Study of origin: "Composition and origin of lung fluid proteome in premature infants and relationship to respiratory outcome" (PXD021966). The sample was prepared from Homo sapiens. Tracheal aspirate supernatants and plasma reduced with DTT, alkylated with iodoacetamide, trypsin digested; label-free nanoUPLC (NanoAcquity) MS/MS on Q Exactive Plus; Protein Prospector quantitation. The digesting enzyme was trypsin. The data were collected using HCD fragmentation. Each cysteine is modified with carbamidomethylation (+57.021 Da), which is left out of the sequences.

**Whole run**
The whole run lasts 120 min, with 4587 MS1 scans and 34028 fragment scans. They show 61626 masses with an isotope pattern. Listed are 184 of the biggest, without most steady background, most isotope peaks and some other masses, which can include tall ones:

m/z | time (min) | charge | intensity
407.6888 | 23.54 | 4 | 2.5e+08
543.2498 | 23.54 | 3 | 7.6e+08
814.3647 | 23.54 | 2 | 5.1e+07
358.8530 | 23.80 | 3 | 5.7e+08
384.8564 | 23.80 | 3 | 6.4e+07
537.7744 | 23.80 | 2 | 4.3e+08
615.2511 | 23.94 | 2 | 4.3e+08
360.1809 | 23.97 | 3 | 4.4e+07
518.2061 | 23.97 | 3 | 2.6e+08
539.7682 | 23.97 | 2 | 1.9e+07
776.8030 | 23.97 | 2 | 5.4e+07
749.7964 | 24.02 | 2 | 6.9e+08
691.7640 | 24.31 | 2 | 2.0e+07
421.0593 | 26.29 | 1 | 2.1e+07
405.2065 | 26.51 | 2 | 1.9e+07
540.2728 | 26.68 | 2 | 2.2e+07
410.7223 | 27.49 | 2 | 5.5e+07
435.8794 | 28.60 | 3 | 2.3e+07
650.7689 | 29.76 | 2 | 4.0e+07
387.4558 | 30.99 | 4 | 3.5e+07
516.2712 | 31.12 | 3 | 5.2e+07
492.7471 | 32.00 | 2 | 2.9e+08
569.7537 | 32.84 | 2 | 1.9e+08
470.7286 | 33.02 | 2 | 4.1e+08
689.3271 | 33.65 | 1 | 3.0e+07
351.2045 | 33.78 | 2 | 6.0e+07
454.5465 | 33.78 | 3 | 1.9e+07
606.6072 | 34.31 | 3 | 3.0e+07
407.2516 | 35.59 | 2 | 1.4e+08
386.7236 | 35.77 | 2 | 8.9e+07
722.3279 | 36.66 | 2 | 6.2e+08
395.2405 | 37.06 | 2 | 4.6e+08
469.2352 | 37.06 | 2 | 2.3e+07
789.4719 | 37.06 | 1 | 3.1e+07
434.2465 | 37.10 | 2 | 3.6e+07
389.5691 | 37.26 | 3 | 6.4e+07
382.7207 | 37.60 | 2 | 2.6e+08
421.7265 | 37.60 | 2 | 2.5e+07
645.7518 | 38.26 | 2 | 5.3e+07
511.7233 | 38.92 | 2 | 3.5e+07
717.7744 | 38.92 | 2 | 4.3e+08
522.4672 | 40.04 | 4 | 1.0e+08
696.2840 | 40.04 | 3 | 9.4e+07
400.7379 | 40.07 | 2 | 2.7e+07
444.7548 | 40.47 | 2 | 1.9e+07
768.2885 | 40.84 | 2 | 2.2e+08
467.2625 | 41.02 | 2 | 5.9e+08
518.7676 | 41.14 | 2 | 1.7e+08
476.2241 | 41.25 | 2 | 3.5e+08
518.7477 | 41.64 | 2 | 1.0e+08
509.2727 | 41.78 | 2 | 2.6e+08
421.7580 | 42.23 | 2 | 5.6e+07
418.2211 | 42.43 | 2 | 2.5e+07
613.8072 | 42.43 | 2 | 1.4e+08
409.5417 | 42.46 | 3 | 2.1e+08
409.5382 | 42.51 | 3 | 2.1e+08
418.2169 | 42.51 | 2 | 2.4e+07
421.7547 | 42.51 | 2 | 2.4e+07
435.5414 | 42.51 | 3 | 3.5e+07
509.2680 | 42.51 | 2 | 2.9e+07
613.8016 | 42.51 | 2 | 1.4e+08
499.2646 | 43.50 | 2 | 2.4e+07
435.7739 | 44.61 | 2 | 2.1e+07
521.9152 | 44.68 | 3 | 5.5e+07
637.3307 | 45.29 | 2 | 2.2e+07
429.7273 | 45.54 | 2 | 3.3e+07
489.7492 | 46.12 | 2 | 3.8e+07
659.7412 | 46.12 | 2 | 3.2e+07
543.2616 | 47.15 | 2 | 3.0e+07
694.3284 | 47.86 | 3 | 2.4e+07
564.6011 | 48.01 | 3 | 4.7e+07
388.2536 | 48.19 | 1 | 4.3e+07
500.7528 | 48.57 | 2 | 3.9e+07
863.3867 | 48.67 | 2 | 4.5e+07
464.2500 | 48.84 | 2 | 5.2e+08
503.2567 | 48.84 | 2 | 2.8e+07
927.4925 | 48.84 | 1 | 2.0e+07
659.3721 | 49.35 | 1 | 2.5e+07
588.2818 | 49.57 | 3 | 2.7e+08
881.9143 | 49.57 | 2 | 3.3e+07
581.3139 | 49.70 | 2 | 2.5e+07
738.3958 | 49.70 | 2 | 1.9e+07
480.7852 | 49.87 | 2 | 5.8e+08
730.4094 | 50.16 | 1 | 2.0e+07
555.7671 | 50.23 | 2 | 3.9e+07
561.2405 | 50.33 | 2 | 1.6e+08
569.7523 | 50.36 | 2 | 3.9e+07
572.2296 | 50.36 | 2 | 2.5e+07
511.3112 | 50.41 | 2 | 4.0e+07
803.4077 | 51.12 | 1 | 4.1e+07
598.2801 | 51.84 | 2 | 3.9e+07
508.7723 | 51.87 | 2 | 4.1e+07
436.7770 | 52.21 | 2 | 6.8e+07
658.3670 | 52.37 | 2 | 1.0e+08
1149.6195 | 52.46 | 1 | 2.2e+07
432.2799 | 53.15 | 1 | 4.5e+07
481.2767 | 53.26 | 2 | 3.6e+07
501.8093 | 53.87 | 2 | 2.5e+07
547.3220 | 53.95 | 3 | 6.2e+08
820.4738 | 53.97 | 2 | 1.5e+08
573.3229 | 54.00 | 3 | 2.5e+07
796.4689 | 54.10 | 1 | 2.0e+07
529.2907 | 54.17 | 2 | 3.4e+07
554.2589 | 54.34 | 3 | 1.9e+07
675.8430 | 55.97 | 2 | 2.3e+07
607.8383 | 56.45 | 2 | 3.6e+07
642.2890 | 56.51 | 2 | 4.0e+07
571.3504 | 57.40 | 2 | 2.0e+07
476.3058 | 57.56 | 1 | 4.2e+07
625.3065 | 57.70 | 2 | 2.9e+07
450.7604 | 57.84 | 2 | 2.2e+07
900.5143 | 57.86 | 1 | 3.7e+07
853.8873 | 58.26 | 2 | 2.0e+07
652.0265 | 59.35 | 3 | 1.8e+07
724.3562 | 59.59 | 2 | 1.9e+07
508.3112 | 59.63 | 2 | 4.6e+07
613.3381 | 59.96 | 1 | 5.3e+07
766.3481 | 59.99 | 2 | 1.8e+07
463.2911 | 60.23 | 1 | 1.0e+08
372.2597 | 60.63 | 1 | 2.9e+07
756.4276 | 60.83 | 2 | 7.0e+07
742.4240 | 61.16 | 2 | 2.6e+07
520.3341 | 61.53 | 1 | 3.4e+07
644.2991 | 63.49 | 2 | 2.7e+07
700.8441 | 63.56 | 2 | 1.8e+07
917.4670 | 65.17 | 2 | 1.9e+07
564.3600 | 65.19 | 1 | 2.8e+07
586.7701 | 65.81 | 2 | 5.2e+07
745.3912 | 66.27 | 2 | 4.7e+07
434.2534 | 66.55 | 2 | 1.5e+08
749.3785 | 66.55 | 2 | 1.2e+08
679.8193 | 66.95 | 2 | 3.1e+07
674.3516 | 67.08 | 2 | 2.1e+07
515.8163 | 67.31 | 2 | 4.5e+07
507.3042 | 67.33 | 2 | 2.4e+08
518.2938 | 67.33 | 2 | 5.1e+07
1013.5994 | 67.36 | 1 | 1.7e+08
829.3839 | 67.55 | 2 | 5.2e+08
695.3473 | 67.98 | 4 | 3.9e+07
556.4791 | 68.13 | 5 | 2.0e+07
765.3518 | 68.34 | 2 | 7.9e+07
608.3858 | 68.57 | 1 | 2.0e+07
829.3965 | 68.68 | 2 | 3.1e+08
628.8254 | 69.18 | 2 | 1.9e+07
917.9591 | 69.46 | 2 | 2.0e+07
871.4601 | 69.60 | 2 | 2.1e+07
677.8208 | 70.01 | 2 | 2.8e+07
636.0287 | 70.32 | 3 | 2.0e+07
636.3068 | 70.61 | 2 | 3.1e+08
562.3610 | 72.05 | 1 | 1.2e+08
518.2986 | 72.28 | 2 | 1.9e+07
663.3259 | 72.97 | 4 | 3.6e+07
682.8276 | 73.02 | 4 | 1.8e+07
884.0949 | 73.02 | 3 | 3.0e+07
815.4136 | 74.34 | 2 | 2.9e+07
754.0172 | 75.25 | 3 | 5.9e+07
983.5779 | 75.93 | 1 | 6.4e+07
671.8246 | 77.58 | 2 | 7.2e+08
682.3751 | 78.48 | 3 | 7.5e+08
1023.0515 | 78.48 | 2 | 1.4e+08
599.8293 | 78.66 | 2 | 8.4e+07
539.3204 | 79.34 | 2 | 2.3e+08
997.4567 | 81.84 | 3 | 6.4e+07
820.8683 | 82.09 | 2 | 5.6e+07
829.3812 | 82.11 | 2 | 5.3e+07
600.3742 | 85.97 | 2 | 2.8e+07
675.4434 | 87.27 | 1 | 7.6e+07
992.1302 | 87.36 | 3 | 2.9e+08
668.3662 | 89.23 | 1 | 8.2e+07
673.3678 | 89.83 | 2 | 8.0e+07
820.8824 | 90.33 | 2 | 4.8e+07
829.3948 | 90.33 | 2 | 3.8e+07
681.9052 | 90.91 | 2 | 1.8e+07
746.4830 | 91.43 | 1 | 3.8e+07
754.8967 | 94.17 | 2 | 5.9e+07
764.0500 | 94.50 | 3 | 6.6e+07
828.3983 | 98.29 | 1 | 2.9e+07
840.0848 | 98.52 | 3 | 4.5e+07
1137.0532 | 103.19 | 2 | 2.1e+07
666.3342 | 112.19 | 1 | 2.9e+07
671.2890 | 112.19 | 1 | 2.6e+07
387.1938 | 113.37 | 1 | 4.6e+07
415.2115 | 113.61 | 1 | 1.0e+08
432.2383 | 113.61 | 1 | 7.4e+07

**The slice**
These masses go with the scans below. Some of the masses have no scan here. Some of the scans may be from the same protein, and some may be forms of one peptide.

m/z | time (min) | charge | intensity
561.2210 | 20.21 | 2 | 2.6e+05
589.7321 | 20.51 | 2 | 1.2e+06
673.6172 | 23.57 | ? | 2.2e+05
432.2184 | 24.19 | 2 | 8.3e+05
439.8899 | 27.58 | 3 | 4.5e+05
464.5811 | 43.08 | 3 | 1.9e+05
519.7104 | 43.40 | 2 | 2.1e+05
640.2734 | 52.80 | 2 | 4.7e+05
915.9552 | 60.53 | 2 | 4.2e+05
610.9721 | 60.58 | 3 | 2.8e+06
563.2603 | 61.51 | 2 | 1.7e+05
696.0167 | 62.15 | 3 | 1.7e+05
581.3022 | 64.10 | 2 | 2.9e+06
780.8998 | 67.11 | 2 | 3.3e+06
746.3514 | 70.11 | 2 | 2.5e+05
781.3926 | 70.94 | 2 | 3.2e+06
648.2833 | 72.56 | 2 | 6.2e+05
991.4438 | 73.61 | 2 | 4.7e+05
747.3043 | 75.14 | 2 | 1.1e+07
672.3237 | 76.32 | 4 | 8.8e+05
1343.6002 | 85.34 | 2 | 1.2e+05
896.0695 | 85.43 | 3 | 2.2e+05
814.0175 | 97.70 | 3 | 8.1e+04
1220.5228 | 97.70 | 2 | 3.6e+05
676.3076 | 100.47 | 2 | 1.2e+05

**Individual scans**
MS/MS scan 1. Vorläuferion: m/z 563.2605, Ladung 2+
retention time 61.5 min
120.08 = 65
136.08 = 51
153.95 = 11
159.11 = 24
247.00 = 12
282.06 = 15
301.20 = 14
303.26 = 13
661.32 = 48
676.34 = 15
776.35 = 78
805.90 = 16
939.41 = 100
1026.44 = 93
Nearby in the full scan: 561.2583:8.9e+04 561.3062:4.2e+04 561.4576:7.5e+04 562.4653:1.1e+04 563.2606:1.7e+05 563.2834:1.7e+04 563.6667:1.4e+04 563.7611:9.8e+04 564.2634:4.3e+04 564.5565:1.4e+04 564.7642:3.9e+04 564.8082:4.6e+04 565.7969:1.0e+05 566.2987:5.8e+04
Top candidate: VSYDWNWR
P(correct): 99%
Protein: IgGFc-binding protein (FCGBP, Q9Y6R7)
Peak labels: 136.08 is imm(Y), 159.11 is a2+, 661.32 is y4+, 776.35 is y5+, 939.41 is y6+, 1026.44 is y7+

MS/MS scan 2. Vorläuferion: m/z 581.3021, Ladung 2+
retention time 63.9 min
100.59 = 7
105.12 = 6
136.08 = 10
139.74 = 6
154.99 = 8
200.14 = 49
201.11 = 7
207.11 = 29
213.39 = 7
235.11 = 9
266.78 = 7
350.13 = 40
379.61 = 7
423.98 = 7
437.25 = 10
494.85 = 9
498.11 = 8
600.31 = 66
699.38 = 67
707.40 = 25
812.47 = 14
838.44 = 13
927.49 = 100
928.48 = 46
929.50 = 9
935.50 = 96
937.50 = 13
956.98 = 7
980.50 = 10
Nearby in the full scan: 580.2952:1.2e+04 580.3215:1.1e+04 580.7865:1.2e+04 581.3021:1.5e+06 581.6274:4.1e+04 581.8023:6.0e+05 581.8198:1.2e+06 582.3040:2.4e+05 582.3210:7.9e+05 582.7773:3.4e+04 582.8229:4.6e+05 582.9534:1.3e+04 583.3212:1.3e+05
Top candidate: AYDLVYYVR
P(correct): 99%
Protein: IgGFc-binding protein (FCGBP, Q9Y6R7)
Peak labels: 136.08 is imm(Y), 207.11 is a2+, 235.11 is b2+, 350.13 is b3+, 437.25 is y3+, 600.31 is y4+, 699.38 is y5+, 812.47 is y6+, 927.49 is y7+

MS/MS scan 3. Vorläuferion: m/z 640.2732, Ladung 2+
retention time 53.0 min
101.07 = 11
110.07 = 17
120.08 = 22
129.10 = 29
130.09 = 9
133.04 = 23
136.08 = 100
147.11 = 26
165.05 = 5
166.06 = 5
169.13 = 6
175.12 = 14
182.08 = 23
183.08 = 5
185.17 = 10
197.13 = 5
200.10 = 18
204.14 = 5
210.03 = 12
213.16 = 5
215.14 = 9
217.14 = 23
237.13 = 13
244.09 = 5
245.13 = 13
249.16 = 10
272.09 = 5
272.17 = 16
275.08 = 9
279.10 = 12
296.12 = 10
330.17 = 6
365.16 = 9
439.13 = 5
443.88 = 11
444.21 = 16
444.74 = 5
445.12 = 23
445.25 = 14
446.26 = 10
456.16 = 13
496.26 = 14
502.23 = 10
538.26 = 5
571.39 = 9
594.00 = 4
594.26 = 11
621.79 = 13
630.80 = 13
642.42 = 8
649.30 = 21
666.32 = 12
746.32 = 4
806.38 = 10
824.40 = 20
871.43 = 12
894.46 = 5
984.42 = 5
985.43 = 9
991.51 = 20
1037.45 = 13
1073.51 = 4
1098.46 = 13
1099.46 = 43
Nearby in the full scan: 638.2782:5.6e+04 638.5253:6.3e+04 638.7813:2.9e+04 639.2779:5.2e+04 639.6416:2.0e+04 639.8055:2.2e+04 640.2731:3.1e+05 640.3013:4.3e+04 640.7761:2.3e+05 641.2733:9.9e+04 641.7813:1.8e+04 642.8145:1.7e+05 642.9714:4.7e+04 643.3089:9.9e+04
Top candidate: KFDFQGTCNY
P(correct): 99%
Protein: IgGFc-binding protein (FCGBP, Q9Y6R7)
Peak labels: 101.07 is imm(Q), 120.08 is imm(F), 133.04 is imm(C(cam)), 136.08 is imm(Y), 182.08 is y1+, 279.10 is y2-NH3+, 296.12 is y2+, 439.13 is y3-NH3+, 456.16 is y3+, 538.26 is b4+, 649.30 is b5-NH3+, 666.32 is b5+, 806.38 is b7-H2O+, 824.40 is b7+, 984.42 is b8+, 1098.46 is b9+

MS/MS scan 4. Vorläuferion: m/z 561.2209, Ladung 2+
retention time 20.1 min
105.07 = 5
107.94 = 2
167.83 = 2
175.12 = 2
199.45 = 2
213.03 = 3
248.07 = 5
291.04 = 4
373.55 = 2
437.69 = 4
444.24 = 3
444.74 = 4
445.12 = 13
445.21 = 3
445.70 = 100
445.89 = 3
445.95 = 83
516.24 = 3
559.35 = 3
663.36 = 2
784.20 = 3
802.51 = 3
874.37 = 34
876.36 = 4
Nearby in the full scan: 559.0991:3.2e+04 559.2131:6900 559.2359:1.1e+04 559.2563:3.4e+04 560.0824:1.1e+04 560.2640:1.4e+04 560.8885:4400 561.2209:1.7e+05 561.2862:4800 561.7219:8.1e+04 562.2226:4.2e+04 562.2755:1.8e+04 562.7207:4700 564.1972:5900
Top candidate: SCPTCPEDR
P(correct): 45%
Protein: IgGFc-binding protein (FCGBP, Q9Y6R7), if the peptide is right
Peak labels: 175.12 is y1+, 248.07 is b2+, 437.69 is y7++, 516.24 is y4+, 874.37 is y7+

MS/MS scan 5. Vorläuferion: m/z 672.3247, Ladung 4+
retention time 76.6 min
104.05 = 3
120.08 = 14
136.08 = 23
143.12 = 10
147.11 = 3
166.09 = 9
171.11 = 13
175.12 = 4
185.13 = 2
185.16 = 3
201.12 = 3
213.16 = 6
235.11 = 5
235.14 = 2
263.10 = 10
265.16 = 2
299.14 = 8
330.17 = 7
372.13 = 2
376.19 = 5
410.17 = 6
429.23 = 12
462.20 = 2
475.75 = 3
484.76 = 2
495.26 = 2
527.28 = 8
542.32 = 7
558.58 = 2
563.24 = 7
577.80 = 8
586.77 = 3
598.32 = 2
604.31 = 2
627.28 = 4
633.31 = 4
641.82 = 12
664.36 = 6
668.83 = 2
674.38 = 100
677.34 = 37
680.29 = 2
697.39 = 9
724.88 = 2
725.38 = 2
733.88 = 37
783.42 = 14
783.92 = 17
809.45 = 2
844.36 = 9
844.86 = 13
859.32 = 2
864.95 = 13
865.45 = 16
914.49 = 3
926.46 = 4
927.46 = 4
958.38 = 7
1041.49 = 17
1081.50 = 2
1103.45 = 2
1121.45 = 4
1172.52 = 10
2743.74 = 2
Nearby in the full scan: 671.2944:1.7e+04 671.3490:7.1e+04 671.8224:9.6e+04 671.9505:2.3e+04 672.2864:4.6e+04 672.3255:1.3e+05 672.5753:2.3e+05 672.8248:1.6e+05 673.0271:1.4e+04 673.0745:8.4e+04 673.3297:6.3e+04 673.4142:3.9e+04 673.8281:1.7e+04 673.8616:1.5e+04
Top candidate: FDFMGTCVYVLAQTCGTRPGLHR
P(correct): 99%
Protein: IgGFc-binding protein (FCGBP, Q9Y6R7)
Peak labels: 104.05 is imm(M), 120.08 is imm(F), 136.08 is imm(Y), 175.12 is y1+, 235.11 is a2+, 263.10 is b2+, 410.17 is b3+, 527.28 is y9++, 577.80 is y10++, 633.31 is y11-NH3++, 641.82 is y11++, 668.83 is y12-NH3++, 677.34 is y12++, 724.88 is y13-H2O++, 725.38 is y13-NH3++, 733.88 is y13++, 783.42 is y14++, 783.92 is y14++ isotope, 859.32 is b7+, 864.95 is y15++, 865.45 is y15++ isotope, 914.49 is y16++, 958.38 is b8+, 1103.45 is b9-H2O+, 1121.45 is b9+
Probably co-isolated: AVMDDFAAFVEK [z=2] - 147.11 is y1+, 171.11 is b2+, 664.36 is y6+, 926.46 is y8+, 1041.49 is y9+, 1172.52 is y10+

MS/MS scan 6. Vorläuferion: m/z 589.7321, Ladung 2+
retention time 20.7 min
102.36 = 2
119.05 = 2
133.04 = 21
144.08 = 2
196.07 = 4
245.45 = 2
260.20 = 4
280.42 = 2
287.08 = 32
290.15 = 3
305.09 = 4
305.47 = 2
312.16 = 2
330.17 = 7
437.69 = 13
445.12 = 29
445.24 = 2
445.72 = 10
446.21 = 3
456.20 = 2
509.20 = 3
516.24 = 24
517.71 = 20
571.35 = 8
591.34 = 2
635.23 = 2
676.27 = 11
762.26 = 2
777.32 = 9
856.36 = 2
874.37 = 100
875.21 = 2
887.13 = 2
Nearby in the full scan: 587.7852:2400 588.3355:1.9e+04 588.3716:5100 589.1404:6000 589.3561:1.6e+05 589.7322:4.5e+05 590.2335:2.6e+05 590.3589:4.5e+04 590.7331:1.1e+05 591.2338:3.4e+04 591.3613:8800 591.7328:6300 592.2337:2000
Top candidate: GSCPTCPEDR
P(correct): 99%
Protein: IgGFc-binding protein (FCGBP, Q9Y6R7)
Peak labels: 133.04 is imm(C(cam)), 287.08 is b3-H2O+, 290.15 is y2+, 305.09 is b3+, 437.69 is y7++, 509.20 is y8-NH3++, 516.24 is y4+, 517.71 is y8++, 676.27 is y5+, 777.32 is y6+, 856.36 is y7-H2O+, 874.37 is y7+

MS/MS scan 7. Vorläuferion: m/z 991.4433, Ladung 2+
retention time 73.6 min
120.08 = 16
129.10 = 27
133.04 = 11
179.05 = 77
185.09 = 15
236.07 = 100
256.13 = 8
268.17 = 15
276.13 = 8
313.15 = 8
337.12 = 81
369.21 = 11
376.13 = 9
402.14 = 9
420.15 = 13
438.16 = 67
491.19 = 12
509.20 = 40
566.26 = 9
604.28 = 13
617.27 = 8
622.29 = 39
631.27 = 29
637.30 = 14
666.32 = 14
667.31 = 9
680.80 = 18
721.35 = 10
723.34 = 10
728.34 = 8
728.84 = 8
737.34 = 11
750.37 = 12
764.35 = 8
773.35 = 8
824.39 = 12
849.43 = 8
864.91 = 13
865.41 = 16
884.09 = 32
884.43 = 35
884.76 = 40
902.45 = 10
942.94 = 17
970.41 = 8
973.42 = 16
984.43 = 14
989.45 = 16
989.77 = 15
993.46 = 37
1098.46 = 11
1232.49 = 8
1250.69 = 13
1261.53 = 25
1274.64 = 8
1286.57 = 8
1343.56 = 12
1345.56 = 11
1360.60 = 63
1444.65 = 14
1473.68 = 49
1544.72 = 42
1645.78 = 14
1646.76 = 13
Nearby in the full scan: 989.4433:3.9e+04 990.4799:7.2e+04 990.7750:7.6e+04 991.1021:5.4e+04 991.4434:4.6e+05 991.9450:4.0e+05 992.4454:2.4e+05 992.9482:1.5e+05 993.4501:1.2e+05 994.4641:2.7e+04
Relative to scan 3, the neutral mass is about 702.34 Da heavier. Recurring here: scan 3's b5+, b7+, b8+ and b9+.
Top candidate: KFDFQGTCNYVLATTGC
P(correct): 99%
Protein: IgGFc-binding protein (FCGBP, Q9Y6R7)
Peak labels: 120.08 is imm(F), 133.04 is imm(C(cam)), 179.05 is y1+, 236.07 is y2+, 276.13 is FQ internal, 337.12 is y3+, 376.13 is TCN internal, 420.15 is y4-H2O+, 438.16 is y4+, 491.19 is y5-H2O+, 509.20 is y5+, 604.28 is y6-H2O+, 622.29 is y6+, 631.27 is b10++, 666.32 is b5+, 680.80 is b11++, 728.34 is b12-H2O++, 728.84 is b12-NH3++, 737.34 is b12++, 764.35 is b13-NH3++, 824.39 is b7+, 864.91 is b15-H2O++, 865.41 is b15-NH3++, 984.43 is b8+, 1098.46 is b9+, 1261.53 is b10+, 1360.60 is b11+, 1473.68 is b12+, 1544.72 is b13+

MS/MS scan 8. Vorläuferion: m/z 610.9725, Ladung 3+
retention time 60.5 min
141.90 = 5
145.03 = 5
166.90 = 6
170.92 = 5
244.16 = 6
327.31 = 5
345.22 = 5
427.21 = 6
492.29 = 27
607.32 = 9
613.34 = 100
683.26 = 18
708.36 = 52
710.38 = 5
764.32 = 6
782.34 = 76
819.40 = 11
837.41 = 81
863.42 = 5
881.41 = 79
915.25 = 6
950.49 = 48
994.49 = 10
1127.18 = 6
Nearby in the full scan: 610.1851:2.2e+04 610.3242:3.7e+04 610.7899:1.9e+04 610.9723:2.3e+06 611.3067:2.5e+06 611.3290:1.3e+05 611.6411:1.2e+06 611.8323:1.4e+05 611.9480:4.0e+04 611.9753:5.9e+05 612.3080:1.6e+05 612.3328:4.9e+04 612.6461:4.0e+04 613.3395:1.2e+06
Top candidate: ASQHGSDVVIETDFGLR
P(correct): 99%
Protein: IgGFc-binding protein (FCGBP, Q9Y6R7)
Peak labels: 345.22 is y3+, 492.29 is y4+, 607.32 is y5+, 708.36 is y6+, 764.32 is b8-H2O+, 782.34 is b8+, 819.40 is y7-H2O+, 837.41 is y7+, 881.41 is b9+, 950.49 is y8+, 994.49 is b10+

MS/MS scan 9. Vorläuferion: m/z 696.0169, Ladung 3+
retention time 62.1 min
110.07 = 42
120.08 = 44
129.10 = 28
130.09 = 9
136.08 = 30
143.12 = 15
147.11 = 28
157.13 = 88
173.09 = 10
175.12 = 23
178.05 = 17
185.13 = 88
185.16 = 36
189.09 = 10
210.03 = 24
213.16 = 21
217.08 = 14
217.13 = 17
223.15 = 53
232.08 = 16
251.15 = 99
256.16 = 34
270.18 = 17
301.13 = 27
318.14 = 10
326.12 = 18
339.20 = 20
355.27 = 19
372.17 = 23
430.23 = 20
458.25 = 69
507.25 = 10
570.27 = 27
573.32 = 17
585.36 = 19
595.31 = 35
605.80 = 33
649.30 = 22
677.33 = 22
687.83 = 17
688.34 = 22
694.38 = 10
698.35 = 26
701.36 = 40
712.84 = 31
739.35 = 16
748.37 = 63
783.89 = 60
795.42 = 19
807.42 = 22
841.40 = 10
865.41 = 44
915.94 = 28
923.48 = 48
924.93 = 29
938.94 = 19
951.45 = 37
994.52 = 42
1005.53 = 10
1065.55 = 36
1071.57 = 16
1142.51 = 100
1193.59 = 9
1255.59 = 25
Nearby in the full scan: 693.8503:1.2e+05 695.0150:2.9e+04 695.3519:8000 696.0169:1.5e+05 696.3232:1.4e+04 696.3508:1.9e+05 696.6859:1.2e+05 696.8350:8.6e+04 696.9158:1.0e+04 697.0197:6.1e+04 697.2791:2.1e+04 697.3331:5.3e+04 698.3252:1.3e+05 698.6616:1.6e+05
Top candidate: ALATYAAACQAAGATVHPWR
P(correct): 99%
Protein: IgGFc-binding protein (FCGBP, Q9Y6R7)
Peak labels: 110.07 is imm(H), 136.08 is imm(Y), 157.13 is a2+, 173.09 is AT internal, 175.12 is y1+, 185.13 is b2+, 232.08 is AC internal, 256.16 is b3+, 339.20 is b4-H2O+, 458.25 is y3+, 595.31 is y4+, 677.33 is y12++, 694.38 is y5+, 712.84 is y13++, 739.35 is y14-H2O++, 748.37 is y14++, 783.89 is y15++, 795.42 is y6+, 865.41 is y16++, 915.94 is y17++, 923.48 is y8+, 951.45 is y18++, 994.52 is y9+, 1065.55 is y10+, 1193.59 is y11+

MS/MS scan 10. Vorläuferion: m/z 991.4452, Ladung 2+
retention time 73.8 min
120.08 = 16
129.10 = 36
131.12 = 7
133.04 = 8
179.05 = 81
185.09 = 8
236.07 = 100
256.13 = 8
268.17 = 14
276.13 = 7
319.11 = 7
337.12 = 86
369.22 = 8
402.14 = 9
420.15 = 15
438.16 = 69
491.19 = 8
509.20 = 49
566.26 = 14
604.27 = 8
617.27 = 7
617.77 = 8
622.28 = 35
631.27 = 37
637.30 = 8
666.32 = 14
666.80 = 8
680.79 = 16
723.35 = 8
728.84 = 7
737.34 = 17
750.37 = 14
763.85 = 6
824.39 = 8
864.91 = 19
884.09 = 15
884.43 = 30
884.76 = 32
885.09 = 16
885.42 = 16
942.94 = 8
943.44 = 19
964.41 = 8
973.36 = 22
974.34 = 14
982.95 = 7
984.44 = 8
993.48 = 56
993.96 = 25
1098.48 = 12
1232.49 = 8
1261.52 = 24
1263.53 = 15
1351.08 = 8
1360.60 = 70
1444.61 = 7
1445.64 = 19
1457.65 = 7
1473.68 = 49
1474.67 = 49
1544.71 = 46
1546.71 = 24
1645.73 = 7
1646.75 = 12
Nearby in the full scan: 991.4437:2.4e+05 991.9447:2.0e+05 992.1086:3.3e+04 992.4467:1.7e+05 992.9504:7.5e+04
The same precursor as scan 7 and at about the same time. The peaks in common include that scan's b12++, b13+, y1+, y2+, y3+, y4+, y5+ and y6+.
Top candidate: KFDFQGTCNYVLATTGC
P(correct): 99%
Protein: IgGFc-binding protein (FCGBP, Q9Y6R7)
Peak labels: 120.08 is imm(F), 133.04 is imm(C(cam)), 179.05 is y1+, 236.07 is y2+, 276.13 is FQ internal, 319.11 is y3-H2O+, 337.12 is y3+, 420.15 is y4-H2O+, 438.16 is y4+, 491.19 is y5-H2O+, 509.20 is y5+, 604.27 is y6-H2O+, 622.28 is y6+, 631.27 is b10++, 666.32 is b5+, 680.79 is b11++, 723.35 is b6+, 728.84 is b12-NH3++, 737.34 is b12++, 763.85 is b13-H2O++, 824.39 is b7+, 864.91 is b15-H2O++, 884.43 is y8+, 984.44 is b8+, 1098.48 is b9+, 1261.52 is b10+, 1360.60 is b11+, 1444.61 is y13+, 1473.68 is b12+, 1474.67 is b12+ isotope, 1544.71 is b13+

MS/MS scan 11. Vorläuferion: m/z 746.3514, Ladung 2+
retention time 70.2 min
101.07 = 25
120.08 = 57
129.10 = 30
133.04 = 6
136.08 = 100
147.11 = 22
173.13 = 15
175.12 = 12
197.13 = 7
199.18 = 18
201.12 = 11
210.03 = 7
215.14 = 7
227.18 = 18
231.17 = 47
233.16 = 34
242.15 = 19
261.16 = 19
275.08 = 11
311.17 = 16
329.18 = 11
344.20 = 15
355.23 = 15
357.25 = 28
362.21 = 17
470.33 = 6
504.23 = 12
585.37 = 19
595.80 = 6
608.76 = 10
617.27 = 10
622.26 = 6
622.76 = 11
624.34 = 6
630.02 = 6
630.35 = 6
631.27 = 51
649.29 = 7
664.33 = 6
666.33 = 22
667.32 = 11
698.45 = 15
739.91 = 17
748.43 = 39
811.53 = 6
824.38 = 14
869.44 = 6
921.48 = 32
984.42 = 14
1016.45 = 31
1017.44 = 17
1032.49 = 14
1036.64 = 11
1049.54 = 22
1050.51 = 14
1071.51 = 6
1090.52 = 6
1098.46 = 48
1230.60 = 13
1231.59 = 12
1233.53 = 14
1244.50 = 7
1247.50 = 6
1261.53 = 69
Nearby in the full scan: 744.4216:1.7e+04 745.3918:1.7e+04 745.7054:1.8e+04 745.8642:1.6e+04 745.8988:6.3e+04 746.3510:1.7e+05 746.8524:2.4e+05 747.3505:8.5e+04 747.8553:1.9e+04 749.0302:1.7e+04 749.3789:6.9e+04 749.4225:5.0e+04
Relative to scan 3, this peptide measures about 212.16 Da heavier. Shared peaks include that scan's b5+, b7+, b8+ and b9+.
Top candidate: KFDFQGTCNYVL
P(correct): 80%
Protein: IgGFc-binding protein (FCGBP, Q9Y6R7), if the peptide is right
Peak labels: 101.07 is imm(Q), 120.08 is imm(F), 133.04 is imm(C(cam)), 136.08 is imm(Y), 231.17 is y2+, 622.26 is b10-H2O++, 622.76 is b10-NH3++, 631.27 is b10++, 649.29 is b5-NH3+, 666.33 is b5+, 824.38 is b7+, 984.42 is b8+, 1098.46 is b9+, 1233.53 is a10+, 1244.50 is b10-NH3+, 1261.53 is b10+

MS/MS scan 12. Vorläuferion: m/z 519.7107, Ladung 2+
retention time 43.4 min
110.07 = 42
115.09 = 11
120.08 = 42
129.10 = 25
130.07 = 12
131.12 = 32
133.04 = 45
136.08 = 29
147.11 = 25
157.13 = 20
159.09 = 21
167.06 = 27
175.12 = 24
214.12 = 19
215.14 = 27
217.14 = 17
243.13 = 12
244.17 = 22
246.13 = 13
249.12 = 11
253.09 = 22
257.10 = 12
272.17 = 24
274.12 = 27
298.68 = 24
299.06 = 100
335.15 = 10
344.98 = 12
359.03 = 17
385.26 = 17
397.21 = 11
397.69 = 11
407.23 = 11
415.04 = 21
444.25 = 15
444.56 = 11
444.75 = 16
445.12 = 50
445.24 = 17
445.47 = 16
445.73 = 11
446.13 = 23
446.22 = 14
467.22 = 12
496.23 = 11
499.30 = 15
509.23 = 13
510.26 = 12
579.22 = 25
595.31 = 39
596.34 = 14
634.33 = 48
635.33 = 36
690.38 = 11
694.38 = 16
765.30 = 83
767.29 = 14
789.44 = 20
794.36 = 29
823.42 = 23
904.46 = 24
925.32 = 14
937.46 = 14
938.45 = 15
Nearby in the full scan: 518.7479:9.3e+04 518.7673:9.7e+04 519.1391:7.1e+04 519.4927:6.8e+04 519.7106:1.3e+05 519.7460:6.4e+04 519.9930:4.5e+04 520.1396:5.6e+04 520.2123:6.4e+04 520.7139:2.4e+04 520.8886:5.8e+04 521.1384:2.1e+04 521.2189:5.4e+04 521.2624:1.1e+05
Top candidate: LCWDECR
P(correct): 95%
Protein: IgGFc-binding protein (FCGBP, Q9Y6R7)
Peak labels: 133.04 is imm(C(cam)), 159.09 is imm(W), 175.12 is y1+, 246.13 is a2+, 274.12 is b2+, 335.15 is y2+, 579.22 is y4+, 765.30 is y5+, 925.32 is y6+

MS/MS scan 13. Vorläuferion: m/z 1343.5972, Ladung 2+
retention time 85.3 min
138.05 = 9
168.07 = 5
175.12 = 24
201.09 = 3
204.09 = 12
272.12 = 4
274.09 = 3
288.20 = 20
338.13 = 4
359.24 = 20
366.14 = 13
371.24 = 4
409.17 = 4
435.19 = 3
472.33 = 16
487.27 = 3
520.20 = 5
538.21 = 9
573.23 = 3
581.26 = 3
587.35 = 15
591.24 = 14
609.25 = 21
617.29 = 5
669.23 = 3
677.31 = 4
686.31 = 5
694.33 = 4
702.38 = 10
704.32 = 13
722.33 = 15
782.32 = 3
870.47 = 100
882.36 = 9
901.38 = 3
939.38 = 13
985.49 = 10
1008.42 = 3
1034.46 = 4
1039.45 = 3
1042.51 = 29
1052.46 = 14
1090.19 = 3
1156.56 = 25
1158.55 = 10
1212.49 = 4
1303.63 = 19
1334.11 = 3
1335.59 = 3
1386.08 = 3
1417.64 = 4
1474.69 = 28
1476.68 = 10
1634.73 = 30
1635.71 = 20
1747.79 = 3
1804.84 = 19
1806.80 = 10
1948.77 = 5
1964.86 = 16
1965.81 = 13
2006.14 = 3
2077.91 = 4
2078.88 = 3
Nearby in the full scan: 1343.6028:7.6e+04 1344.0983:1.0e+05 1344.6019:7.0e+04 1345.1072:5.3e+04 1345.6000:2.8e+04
Top candidate: SSYAEALCGLCGNFNGDPADDLALR
P(correct): 99%
Protein: IgGFc-binding protein (FCGBP, Q9Y6R7)
Peak labels: 175.12 is y1+, 201.09 is AE internal, 272.12 is AEA internal, 288.20 is y2+, 338.13 is b3+, 359.24 is y3+, 409.17 is b4+, 435.19 is YAEA internal, 472.33 is y4+, 520.20 is b5-H2O+, 538.21 is b5+, 587.35 is y5+, 591.24 is b6-H2O+, 609.25 is b6+, 702.38 is y6+, 704.32 is b7-H2O+, 722.33 is b7+, 870.47 is y8+, 882.36 is b8+, 939.38 is b9+, 985.49 is y9+, 1034.46 is b10-H2O+, 1042.51 is y10+, 1052.46 is b10+, 1156.56 is y11+, 1212.49 is b11+, 1303.63 is y12+, 1474.69 is y14+, 1634.73 is y15+, 1747.79 is y16+, 1804.84 is y17+, 1964.86 is y18+, 2077.91 is y19+

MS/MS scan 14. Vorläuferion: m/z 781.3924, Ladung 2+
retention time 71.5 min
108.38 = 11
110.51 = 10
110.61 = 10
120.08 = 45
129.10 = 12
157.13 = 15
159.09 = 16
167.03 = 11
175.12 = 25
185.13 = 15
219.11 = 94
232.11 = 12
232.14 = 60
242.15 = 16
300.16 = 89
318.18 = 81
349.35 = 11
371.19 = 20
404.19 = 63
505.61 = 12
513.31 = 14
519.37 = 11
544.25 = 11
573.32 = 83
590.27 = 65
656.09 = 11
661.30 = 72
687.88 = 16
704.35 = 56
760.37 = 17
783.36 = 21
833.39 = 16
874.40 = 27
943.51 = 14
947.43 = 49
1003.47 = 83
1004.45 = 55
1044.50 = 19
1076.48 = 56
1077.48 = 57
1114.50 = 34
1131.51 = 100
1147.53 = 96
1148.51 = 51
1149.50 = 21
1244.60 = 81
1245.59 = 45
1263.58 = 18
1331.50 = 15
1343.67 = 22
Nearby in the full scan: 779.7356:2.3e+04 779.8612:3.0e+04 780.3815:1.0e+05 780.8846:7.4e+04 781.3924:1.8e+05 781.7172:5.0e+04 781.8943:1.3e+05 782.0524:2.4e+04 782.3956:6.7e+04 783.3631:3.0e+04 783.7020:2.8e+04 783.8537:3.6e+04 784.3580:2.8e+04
Top candidate: FAVLQENVAWGN[Deamidated]GR
P(correct): 98%
Protein: IgGFc-binding protein (FCGBP, Q9Y6R7)
Peak labels: 120.08 is imm(F), 159.09 is imm(W), 175.12 is y1+, 219.11 is b2+, 232.14 is y2+, 242.15 is LQ internal, 318.18 is b3+, 371.19 is LQE internal, 404.19 is y4+, 590.27 is y5+, 661.30 is y6+, 760.37 is y7+, 1003.47 is y9+, 1114.50 is y10-NH3+, 1131.51 is y10+, 1244.60 is y11+, 1343.67 is y12+

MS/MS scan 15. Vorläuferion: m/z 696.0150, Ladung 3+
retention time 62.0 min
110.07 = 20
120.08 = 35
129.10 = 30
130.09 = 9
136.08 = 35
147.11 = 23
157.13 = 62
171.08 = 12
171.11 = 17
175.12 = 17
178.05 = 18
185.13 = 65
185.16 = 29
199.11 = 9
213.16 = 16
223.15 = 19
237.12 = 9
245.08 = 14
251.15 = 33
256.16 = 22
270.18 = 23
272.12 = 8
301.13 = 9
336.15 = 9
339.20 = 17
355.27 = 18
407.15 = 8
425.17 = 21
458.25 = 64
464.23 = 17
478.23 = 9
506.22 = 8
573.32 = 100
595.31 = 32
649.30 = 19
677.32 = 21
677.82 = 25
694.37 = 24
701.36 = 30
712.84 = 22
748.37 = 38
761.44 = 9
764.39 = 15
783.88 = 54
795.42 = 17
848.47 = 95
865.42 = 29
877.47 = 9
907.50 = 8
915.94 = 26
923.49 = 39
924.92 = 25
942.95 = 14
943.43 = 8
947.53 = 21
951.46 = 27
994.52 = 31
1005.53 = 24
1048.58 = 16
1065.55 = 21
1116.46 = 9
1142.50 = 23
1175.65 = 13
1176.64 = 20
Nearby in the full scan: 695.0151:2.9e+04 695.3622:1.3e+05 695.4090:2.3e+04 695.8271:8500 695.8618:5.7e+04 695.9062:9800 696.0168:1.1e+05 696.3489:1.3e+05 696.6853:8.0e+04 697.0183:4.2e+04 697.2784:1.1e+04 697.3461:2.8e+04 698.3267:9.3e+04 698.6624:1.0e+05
Same precursor as scan 9 and at about the same time. Recurring here: scan 9's y10+, y12++, y13++, y14++, y15++, y16++, y17++ and y18++.
Top candidate: ALATYAAACQAAGATVHPWR
P(correct): 99%
Protein: IgGFc-binding protein (FCGBP, Q9Y6R7)
Peak labels: 110.07 is imm(H), 136.08 is imm(Y), 157.13 is a2+, 175.12 is y1+, 185.13 is b2+, 256.16 is b3+, 336.15 is ATY internal, 339.20 is b4-H2O+, 458.25 is y3+, 595.31 is y4+, 677.32 is y12++, 677.82 is y12++ isotope, 694.37 is y5+, 712.84 is y13++, 748.37 is y14++, 783.88 is y15++, 795.42 is y6+, 848.47 is y7-H2O+, 865.42 is y16++, 915.94 is y17++, 923.49 is y8+, 942.95 is y18-NH3++, 951.46 is y18++, 994.52 is y9+, 1065.55 is y10+

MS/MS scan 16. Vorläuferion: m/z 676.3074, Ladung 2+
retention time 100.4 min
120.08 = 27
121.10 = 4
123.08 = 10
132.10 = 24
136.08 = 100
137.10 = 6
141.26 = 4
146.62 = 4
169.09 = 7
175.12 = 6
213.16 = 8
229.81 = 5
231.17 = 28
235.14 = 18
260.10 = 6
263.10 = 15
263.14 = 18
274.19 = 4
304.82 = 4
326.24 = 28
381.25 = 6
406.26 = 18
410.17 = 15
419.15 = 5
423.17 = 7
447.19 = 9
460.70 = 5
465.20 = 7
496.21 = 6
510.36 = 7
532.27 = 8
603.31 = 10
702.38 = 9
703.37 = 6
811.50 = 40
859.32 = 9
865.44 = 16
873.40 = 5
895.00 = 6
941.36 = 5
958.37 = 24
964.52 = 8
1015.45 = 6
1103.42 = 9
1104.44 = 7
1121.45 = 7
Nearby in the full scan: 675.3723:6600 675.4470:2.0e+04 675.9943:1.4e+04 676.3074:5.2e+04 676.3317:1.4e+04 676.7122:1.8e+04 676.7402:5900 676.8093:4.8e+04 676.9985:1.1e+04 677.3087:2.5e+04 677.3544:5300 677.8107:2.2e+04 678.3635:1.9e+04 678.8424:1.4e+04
Compared with scan 5, this peptide measures about 1334.67 Da lighter. The peaks in common include that scan's b2+, b3+, b7+, b8+ and b9+.
Top candidate: FDFMGTCVYVL
P(correct): 99%
Protein: IgGFc-binding protein (FCGBP, Q9Y6R7)
Peak labels: 120.08 is imm(F), 132.10 is y1+, 136.08 is imm(Y), 213.16 is y2-H2O+, 231.17 is y2+, 235.14 is VY-CO internal, 260.10 is CV internal, 263.10 is b2+, 263.14 is VY internal, 410.17 is b3+, 423.17 is CVY internal, 859.32 is b7+, 958.37 is b8+, 1103.42 is b9-H2O+, 1121.45 is b9+

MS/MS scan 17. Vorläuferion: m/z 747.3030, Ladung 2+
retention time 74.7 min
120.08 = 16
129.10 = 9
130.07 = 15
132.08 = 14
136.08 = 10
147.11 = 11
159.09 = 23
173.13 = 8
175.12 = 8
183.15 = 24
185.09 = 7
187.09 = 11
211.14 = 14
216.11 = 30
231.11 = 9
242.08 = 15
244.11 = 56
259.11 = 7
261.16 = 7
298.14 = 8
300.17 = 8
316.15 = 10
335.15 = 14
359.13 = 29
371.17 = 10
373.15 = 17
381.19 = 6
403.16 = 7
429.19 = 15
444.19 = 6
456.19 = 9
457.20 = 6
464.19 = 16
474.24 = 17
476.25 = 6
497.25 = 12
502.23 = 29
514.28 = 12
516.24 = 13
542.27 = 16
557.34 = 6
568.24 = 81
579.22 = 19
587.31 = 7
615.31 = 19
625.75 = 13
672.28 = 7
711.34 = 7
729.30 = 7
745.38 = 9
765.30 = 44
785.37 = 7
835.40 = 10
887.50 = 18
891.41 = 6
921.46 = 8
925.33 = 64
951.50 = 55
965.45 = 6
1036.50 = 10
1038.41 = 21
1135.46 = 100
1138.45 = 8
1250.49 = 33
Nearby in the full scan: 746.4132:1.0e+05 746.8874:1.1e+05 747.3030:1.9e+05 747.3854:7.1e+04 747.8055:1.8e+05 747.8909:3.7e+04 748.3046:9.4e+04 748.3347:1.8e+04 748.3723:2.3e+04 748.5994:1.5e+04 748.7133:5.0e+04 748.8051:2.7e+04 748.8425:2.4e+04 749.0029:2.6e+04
Against scan 12, the neutral mass is about 455.18 Da heavier. The peaks in common include that scan's y1+, y2+, y4+, y5+ and y6+. Shifted by that mass: scan 12's b2+ to 729.30 (b6+ here).
Top candidate: GWDPLCWDECR
P(correct): 99%
Protein: IgGFc-binding protein (FCGBP, Q9Y6R7)
Peak labels: 159.09 is imm(W), 175.12 is y1+, 183.15 is PL-CO internal, 211.14 is PL internal, 216.11 is a2+, 244.11 is b2+, 335.15 is y2+, 359.13 is b3+, 371.17 is PLC internal, 456.19 is b4+, 464.19 is y3+, 568.24 is y8++, 579.22 is y4+, 625.75 is y9++, 672.28 is PLCWD internal, 729.30 is b6+, 765.30 is y5+, 925.33 is y6+, 1038.41 is y7+, 1135.46 is y8+, 1250.49 is y9+

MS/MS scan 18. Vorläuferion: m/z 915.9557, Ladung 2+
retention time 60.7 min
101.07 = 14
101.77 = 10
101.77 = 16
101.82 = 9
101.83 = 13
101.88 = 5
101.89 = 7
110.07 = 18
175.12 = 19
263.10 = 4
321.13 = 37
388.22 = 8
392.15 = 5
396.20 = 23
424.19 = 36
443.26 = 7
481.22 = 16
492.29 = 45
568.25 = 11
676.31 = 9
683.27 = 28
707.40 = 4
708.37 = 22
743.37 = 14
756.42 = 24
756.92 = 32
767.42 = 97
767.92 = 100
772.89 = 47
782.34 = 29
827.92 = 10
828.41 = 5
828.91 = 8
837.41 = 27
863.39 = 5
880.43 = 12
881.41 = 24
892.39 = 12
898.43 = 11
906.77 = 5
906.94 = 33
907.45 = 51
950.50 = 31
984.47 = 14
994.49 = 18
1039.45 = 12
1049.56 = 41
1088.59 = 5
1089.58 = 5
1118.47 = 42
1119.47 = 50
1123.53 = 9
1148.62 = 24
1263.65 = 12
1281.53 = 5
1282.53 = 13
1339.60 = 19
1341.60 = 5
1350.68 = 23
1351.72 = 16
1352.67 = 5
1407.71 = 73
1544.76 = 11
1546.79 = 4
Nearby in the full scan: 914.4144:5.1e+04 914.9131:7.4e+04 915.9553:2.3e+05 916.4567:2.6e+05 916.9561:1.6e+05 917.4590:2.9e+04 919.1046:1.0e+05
Same neutral mass as scan 8, in a different charge state and at about the same time. The peaks in common include scan 8's b8+, b9+, b10+, y4+, y6+, y7+ and y8+.
Top candidate: ASQHGSDVVIETDFGLR
P(correct): 99%
Protein: IgGFc-binding protein (FCGBP, Q9Y6R7)
Peak labels: 101.07 is imm(Q), 110.07 is imm(H), 175.12 is y1+, 263.10 is DF internal, 396.20 is a4+, 424.19 is b4+, 481.22 is b5+, 492.29 is y4+, 568.25 is b6+, 683.27 is b7+, 708.37 is y6+, 772.89 is y14++, 782.34 is b8+, 827.92 is y15-H2O++, 828.41 is y15-NH3++, 828.91 is b16++, 837.41 is y7+, 863.39 is b9-H2O+, 880.43 is y16++, 881.41 is b9+, 906.94 is precursor-H2O++, 907.45 is precursor-NH3++, 950.50 is y8+, 994.49 is b10+, 1049.56 is y9+, 1123.53 is b11+, 1148.62 is y10+, 1263.65 is y11+, 1339.60 is b13+, 1350.68 is y12+, 1407.71 is y13+, 1544.76 is y14+

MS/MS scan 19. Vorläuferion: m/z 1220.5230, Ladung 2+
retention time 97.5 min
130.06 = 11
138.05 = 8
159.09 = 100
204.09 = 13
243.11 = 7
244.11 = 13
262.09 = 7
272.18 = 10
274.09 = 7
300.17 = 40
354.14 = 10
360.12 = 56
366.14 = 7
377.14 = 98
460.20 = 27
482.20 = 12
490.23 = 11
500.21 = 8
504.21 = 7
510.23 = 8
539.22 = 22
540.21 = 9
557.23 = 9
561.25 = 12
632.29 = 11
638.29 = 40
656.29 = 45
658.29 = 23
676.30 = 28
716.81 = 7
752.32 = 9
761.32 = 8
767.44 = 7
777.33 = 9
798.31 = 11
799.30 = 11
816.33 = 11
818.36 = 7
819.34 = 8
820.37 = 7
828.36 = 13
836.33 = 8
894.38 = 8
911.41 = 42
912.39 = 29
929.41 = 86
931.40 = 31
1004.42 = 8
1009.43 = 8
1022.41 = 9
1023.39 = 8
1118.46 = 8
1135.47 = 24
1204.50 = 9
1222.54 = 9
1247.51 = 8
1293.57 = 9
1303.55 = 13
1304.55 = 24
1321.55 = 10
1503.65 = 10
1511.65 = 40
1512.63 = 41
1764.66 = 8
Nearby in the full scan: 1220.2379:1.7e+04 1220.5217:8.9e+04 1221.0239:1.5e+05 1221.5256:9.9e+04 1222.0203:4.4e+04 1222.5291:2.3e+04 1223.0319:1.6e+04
Top candidate: EQGGQGVCLPNYEATCWLWGD
P(correct): 99%
Protein: IgGFc-binding protein (FCGBP, Q9Y6R7)
Peak labels: 159.09 is imm(W), 243.11 is QGG internal, 244.11 is WG internal, 262.09 is TC internal, 272.18 is WL-CO internal, 300.17 is WL internal, 354.14 is b4-H2O+, 377.14 is y3+, 460.20 is CWL internal, 482.20 is b5-H2O+, 490.23 is y4+, 500.21 is b5+, 504.21 is PNYE internal, 539.22 is b6-H2O+, 540.21 is b6-NH3+, 557.23 is b6+, 561.25 is TCWL internal, 638.29 is b7-H2O+, 656.29 is b7+, 658.29 is y5-H2O+, 676.30 is y5+, 798.31 is b8-H2O+, 799.30 is b8-NH3+, 816.33 is b8+, 836.33 is y6+, 911.41 is b9-H2O+, 912.39 is b9-NH3+, 929.41 is b9+, 1009.43 is b10-NH3+, 1303.55 is b12+, 1503.65 is b14+, 1511.65 is y12+

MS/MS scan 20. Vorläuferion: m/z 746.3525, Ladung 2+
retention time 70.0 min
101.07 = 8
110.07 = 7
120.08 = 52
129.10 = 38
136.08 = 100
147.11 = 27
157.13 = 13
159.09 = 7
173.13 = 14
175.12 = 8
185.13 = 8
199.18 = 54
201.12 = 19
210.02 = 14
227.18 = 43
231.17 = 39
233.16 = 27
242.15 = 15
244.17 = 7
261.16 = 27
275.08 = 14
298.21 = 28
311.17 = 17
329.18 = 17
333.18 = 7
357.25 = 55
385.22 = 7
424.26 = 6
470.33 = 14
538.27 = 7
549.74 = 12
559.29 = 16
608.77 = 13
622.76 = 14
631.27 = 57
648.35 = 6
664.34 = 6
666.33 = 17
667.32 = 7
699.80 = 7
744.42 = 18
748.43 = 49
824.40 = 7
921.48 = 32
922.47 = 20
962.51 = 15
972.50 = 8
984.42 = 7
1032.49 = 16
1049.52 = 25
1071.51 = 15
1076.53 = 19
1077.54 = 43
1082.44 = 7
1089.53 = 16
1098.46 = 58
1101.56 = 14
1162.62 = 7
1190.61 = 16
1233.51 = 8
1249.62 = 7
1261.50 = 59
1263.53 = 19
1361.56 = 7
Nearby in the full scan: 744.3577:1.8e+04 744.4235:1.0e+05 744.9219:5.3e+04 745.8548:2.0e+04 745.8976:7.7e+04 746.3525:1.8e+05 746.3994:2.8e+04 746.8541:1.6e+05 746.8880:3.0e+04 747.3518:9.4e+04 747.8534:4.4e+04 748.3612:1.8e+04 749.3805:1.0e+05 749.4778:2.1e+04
Compared with scan 3, the neutral mass is about 212.16 Da heavier. The peaks in common include scan 3's b4+, b5+, b7+, b8+ and b9+.
Top candidate: KFDFQGTCNYVL
P(correct): 99%
Protein: IgGFc-binding protein (FCGBP, Q9Y6R7)
Peak labels: 101.07 is imm(Q), 120.08 is imm(F), 136.08 is imm(Y), 231.17 is y2+, 538.27 is b4+, 549.74 is b9++, 622.76 is b10-NH3++, 631.27 is b10++, 666.33 is b5+, 824.40 is b7+, 984.42 is b8+, 1098.46 is b9+

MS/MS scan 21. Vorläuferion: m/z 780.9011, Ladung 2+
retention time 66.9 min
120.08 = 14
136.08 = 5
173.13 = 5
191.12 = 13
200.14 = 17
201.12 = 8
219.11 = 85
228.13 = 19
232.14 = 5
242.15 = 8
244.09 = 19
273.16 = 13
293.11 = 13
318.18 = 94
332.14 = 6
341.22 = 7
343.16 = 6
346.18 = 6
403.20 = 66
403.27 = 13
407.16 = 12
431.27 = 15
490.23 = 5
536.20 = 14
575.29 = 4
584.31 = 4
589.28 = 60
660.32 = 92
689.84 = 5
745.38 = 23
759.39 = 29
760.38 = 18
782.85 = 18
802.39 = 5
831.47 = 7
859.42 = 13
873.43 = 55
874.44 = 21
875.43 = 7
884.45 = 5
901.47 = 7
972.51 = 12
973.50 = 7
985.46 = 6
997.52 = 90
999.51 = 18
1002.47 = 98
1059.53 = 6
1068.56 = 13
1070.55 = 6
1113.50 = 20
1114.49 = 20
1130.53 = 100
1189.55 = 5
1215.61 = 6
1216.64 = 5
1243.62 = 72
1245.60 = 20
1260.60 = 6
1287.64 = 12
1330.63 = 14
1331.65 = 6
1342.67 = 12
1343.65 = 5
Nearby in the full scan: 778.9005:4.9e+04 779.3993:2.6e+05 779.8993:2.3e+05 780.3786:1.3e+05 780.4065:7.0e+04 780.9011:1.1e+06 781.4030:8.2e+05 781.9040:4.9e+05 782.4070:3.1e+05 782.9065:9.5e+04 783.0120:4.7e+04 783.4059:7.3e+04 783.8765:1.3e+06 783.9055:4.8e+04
Relative to scan 14, this peptide measures about 0.98 Da lighter. Recurring here: that scan's b2+, b3+ and y2+. Moved by the same mass: that scan's y4+ to 403.20, y5+ to 589.28, y6+ to 660.32, y7+ to 759.39, y9+ to 1002.47.
Top candidate: FAVLQENVAWGNGR
P(correct): 99%
Protein: IgGFc-binding protein (FCGBP, Q9Y6R7)
Peak labels: 120.08 is imm(F), 191.12 is a2+, 219.11 is b2+, 232.14 is y2+, 242.15 is LQ internal, 244.09 is EN internal, 318.18 is b3+, 341.22 is VLQ internal, 343.16 is ENV internal, 346.18 is y3+, 403.20 is y4+, 403.27 is a4+, 431.27 is b4+, 589.28 is y5+, 660.32 is y6+, 759.39 is y7+, 873.43 is y8+, 884.45 is b8-NH3+, 901.47 is b8+, 972.51 is b9+, 1002.47 is y9+, 1113.50 is y10-NH3+, 1130.53 is y10+, 1215.61 is b11+, 1243.62 is y11+

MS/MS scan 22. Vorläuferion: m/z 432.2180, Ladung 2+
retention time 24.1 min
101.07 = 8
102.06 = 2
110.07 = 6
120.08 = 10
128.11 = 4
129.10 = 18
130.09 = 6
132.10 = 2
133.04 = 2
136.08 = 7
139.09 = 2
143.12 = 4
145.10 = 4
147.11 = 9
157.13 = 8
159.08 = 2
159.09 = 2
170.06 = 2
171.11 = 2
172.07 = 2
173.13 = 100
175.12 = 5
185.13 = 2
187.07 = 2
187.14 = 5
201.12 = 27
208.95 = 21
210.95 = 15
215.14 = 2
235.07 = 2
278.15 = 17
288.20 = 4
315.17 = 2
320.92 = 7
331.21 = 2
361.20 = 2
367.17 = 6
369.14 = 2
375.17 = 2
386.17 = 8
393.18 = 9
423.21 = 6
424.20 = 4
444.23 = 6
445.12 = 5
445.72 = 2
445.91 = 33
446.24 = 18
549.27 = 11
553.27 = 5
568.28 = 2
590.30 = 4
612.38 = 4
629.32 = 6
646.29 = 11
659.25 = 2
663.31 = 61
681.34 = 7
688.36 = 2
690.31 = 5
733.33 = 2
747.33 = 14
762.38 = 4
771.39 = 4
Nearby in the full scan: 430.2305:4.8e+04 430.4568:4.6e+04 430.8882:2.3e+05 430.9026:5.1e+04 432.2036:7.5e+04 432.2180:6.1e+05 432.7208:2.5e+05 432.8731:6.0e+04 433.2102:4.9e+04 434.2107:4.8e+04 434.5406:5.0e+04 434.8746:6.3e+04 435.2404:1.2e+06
Top candidate: TVNGVDMK
P(correct): 99%
Protein: IgGFc-binding protein (FCGBP, Q9Y6R7)
Peak labels: 129.10 is y1-H2O+, 130.09 is y1-NH3+, 147.11 is y1+, 172.07 is NG internal, 173.13 is a2+, 201.12 is b2+, 278.15 is y2+, 315.17 is b3+, 375.17 is y3-H2O+, 386.17 is NGVD internal, 393.18 is y3+, 423.21 is precursor-H2O++, 549.27 is y5+, 646.29 is y6-NH3+, 663.31 is y6+, 762.38 is y7+

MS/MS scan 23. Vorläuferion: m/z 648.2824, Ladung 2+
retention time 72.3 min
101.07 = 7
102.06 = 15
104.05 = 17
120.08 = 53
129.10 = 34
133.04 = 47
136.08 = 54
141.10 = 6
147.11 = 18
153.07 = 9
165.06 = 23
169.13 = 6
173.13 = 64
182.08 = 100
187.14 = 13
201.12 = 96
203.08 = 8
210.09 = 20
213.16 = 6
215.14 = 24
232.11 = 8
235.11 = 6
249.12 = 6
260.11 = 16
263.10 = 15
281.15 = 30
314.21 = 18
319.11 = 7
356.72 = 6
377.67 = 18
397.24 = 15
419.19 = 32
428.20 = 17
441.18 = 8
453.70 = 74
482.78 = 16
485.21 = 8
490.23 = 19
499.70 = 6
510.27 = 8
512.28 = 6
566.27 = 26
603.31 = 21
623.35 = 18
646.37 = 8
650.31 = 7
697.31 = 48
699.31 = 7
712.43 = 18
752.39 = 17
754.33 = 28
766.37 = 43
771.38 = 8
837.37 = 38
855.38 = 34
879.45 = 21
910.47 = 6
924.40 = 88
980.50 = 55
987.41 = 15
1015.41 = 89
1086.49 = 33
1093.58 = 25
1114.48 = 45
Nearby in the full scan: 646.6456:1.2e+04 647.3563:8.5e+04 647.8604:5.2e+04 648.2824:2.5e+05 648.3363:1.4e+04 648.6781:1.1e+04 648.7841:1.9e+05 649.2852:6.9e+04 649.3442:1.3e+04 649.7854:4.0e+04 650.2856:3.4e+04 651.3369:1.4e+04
Top candidate: RFDFMGTCVY
P(correct): 99%
Protein: IgGFc-binding protein (FCGBP, Q9Y6R7)
Peak labels: 104.05 is imm(M), 120.08 is imm(F), 133.04 is imm(C(cam)), 136.08 is imm(Y), 182.08 is y1+, 281.15 is y2+, 319.11 is GTC internal, 377.67 is b6++, 419.19 is b7-H2O++, 441.18 is y3+, 499.70 is b8-NH3++, 566.27 is b4+, 697.31 is b5+, 754.33 is b6+, 837.37 is b7-H2O+, 855.38 is b7+, 987.41 is a8+, 1015.41 is b8+, 1086.49 is a9+, 1114.48 is b9+

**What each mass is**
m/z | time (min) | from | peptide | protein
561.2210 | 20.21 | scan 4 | SCPTCPEDR (only a guess) | FCGBP, if the peptide is right
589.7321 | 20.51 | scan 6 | GSCPTCPEDR | FCGBP
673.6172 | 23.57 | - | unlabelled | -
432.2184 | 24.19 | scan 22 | TVNGVDMK | FCGBP
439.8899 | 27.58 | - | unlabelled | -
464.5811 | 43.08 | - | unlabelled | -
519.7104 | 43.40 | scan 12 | LCWDECR | FCGBP
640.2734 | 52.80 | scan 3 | KFDFQGTCNY | FCGBP
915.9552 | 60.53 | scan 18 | ASQHGSDVVIETDFGLR | FCGBP
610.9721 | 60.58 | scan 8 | ASQHGSDVVIETDFGLR | FCGBP
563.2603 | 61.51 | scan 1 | VSYDWNWR | FCGBP
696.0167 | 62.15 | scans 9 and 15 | ALATYAAACQAAGATVHPWR | FCGBP
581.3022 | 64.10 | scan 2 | AYDLVYYVR | FCGBP
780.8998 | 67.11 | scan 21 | FAVLQENVAWGNGR | FCGBP
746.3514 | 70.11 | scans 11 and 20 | KFDFQGTCNYVL | FCGBP
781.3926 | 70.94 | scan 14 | FAVLQENVAWGN[Deamidated]GR | FCGBP
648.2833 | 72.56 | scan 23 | RFDFMGTCVY | FCGBP
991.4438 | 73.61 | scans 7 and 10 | KFDFQGTCNYVLATTGC | FCGBP
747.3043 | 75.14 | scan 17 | GWDPLCWDECR | FCGBP
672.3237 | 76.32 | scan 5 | FDFMGTCVYVLAQTCGTRPGLHR | FCGBP
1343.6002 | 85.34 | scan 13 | SSYAEALCGLCGNFNGDPADDLALR | FCGBP
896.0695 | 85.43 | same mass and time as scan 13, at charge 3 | SSYAEALCGLCGNFNGDPADDLALR | FCGBP
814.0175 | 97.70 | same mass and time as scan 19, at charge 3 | EQGGQGVCLPNYEATCWLWGD | FCGBP
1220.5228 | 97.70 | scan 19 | EQGGQGVCLPNYEATCWLWGD | FCGBP
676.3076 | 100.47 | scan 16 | FDFMGTCVYVL | FCGBP

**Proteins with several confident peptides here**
- Scans 1, 2, 3, 5, 6, 7, 8, 9, 10, 12, 13, 14, 15, 16, 17, 18, 19, 20, 21, 22 and 23: 17 peptides of IgGFc-binding protein (FCGBP, Q9Y6R7). These scans cover residues 993-1017, 1108-1127, 1267-1304, 1330-1337, 1349-1365, 1367-1375, 1658-1678, 1688-1704, 1791-1798 and 1848-1868 of its 5405 residues. Scans 4 and 11 may belong here too.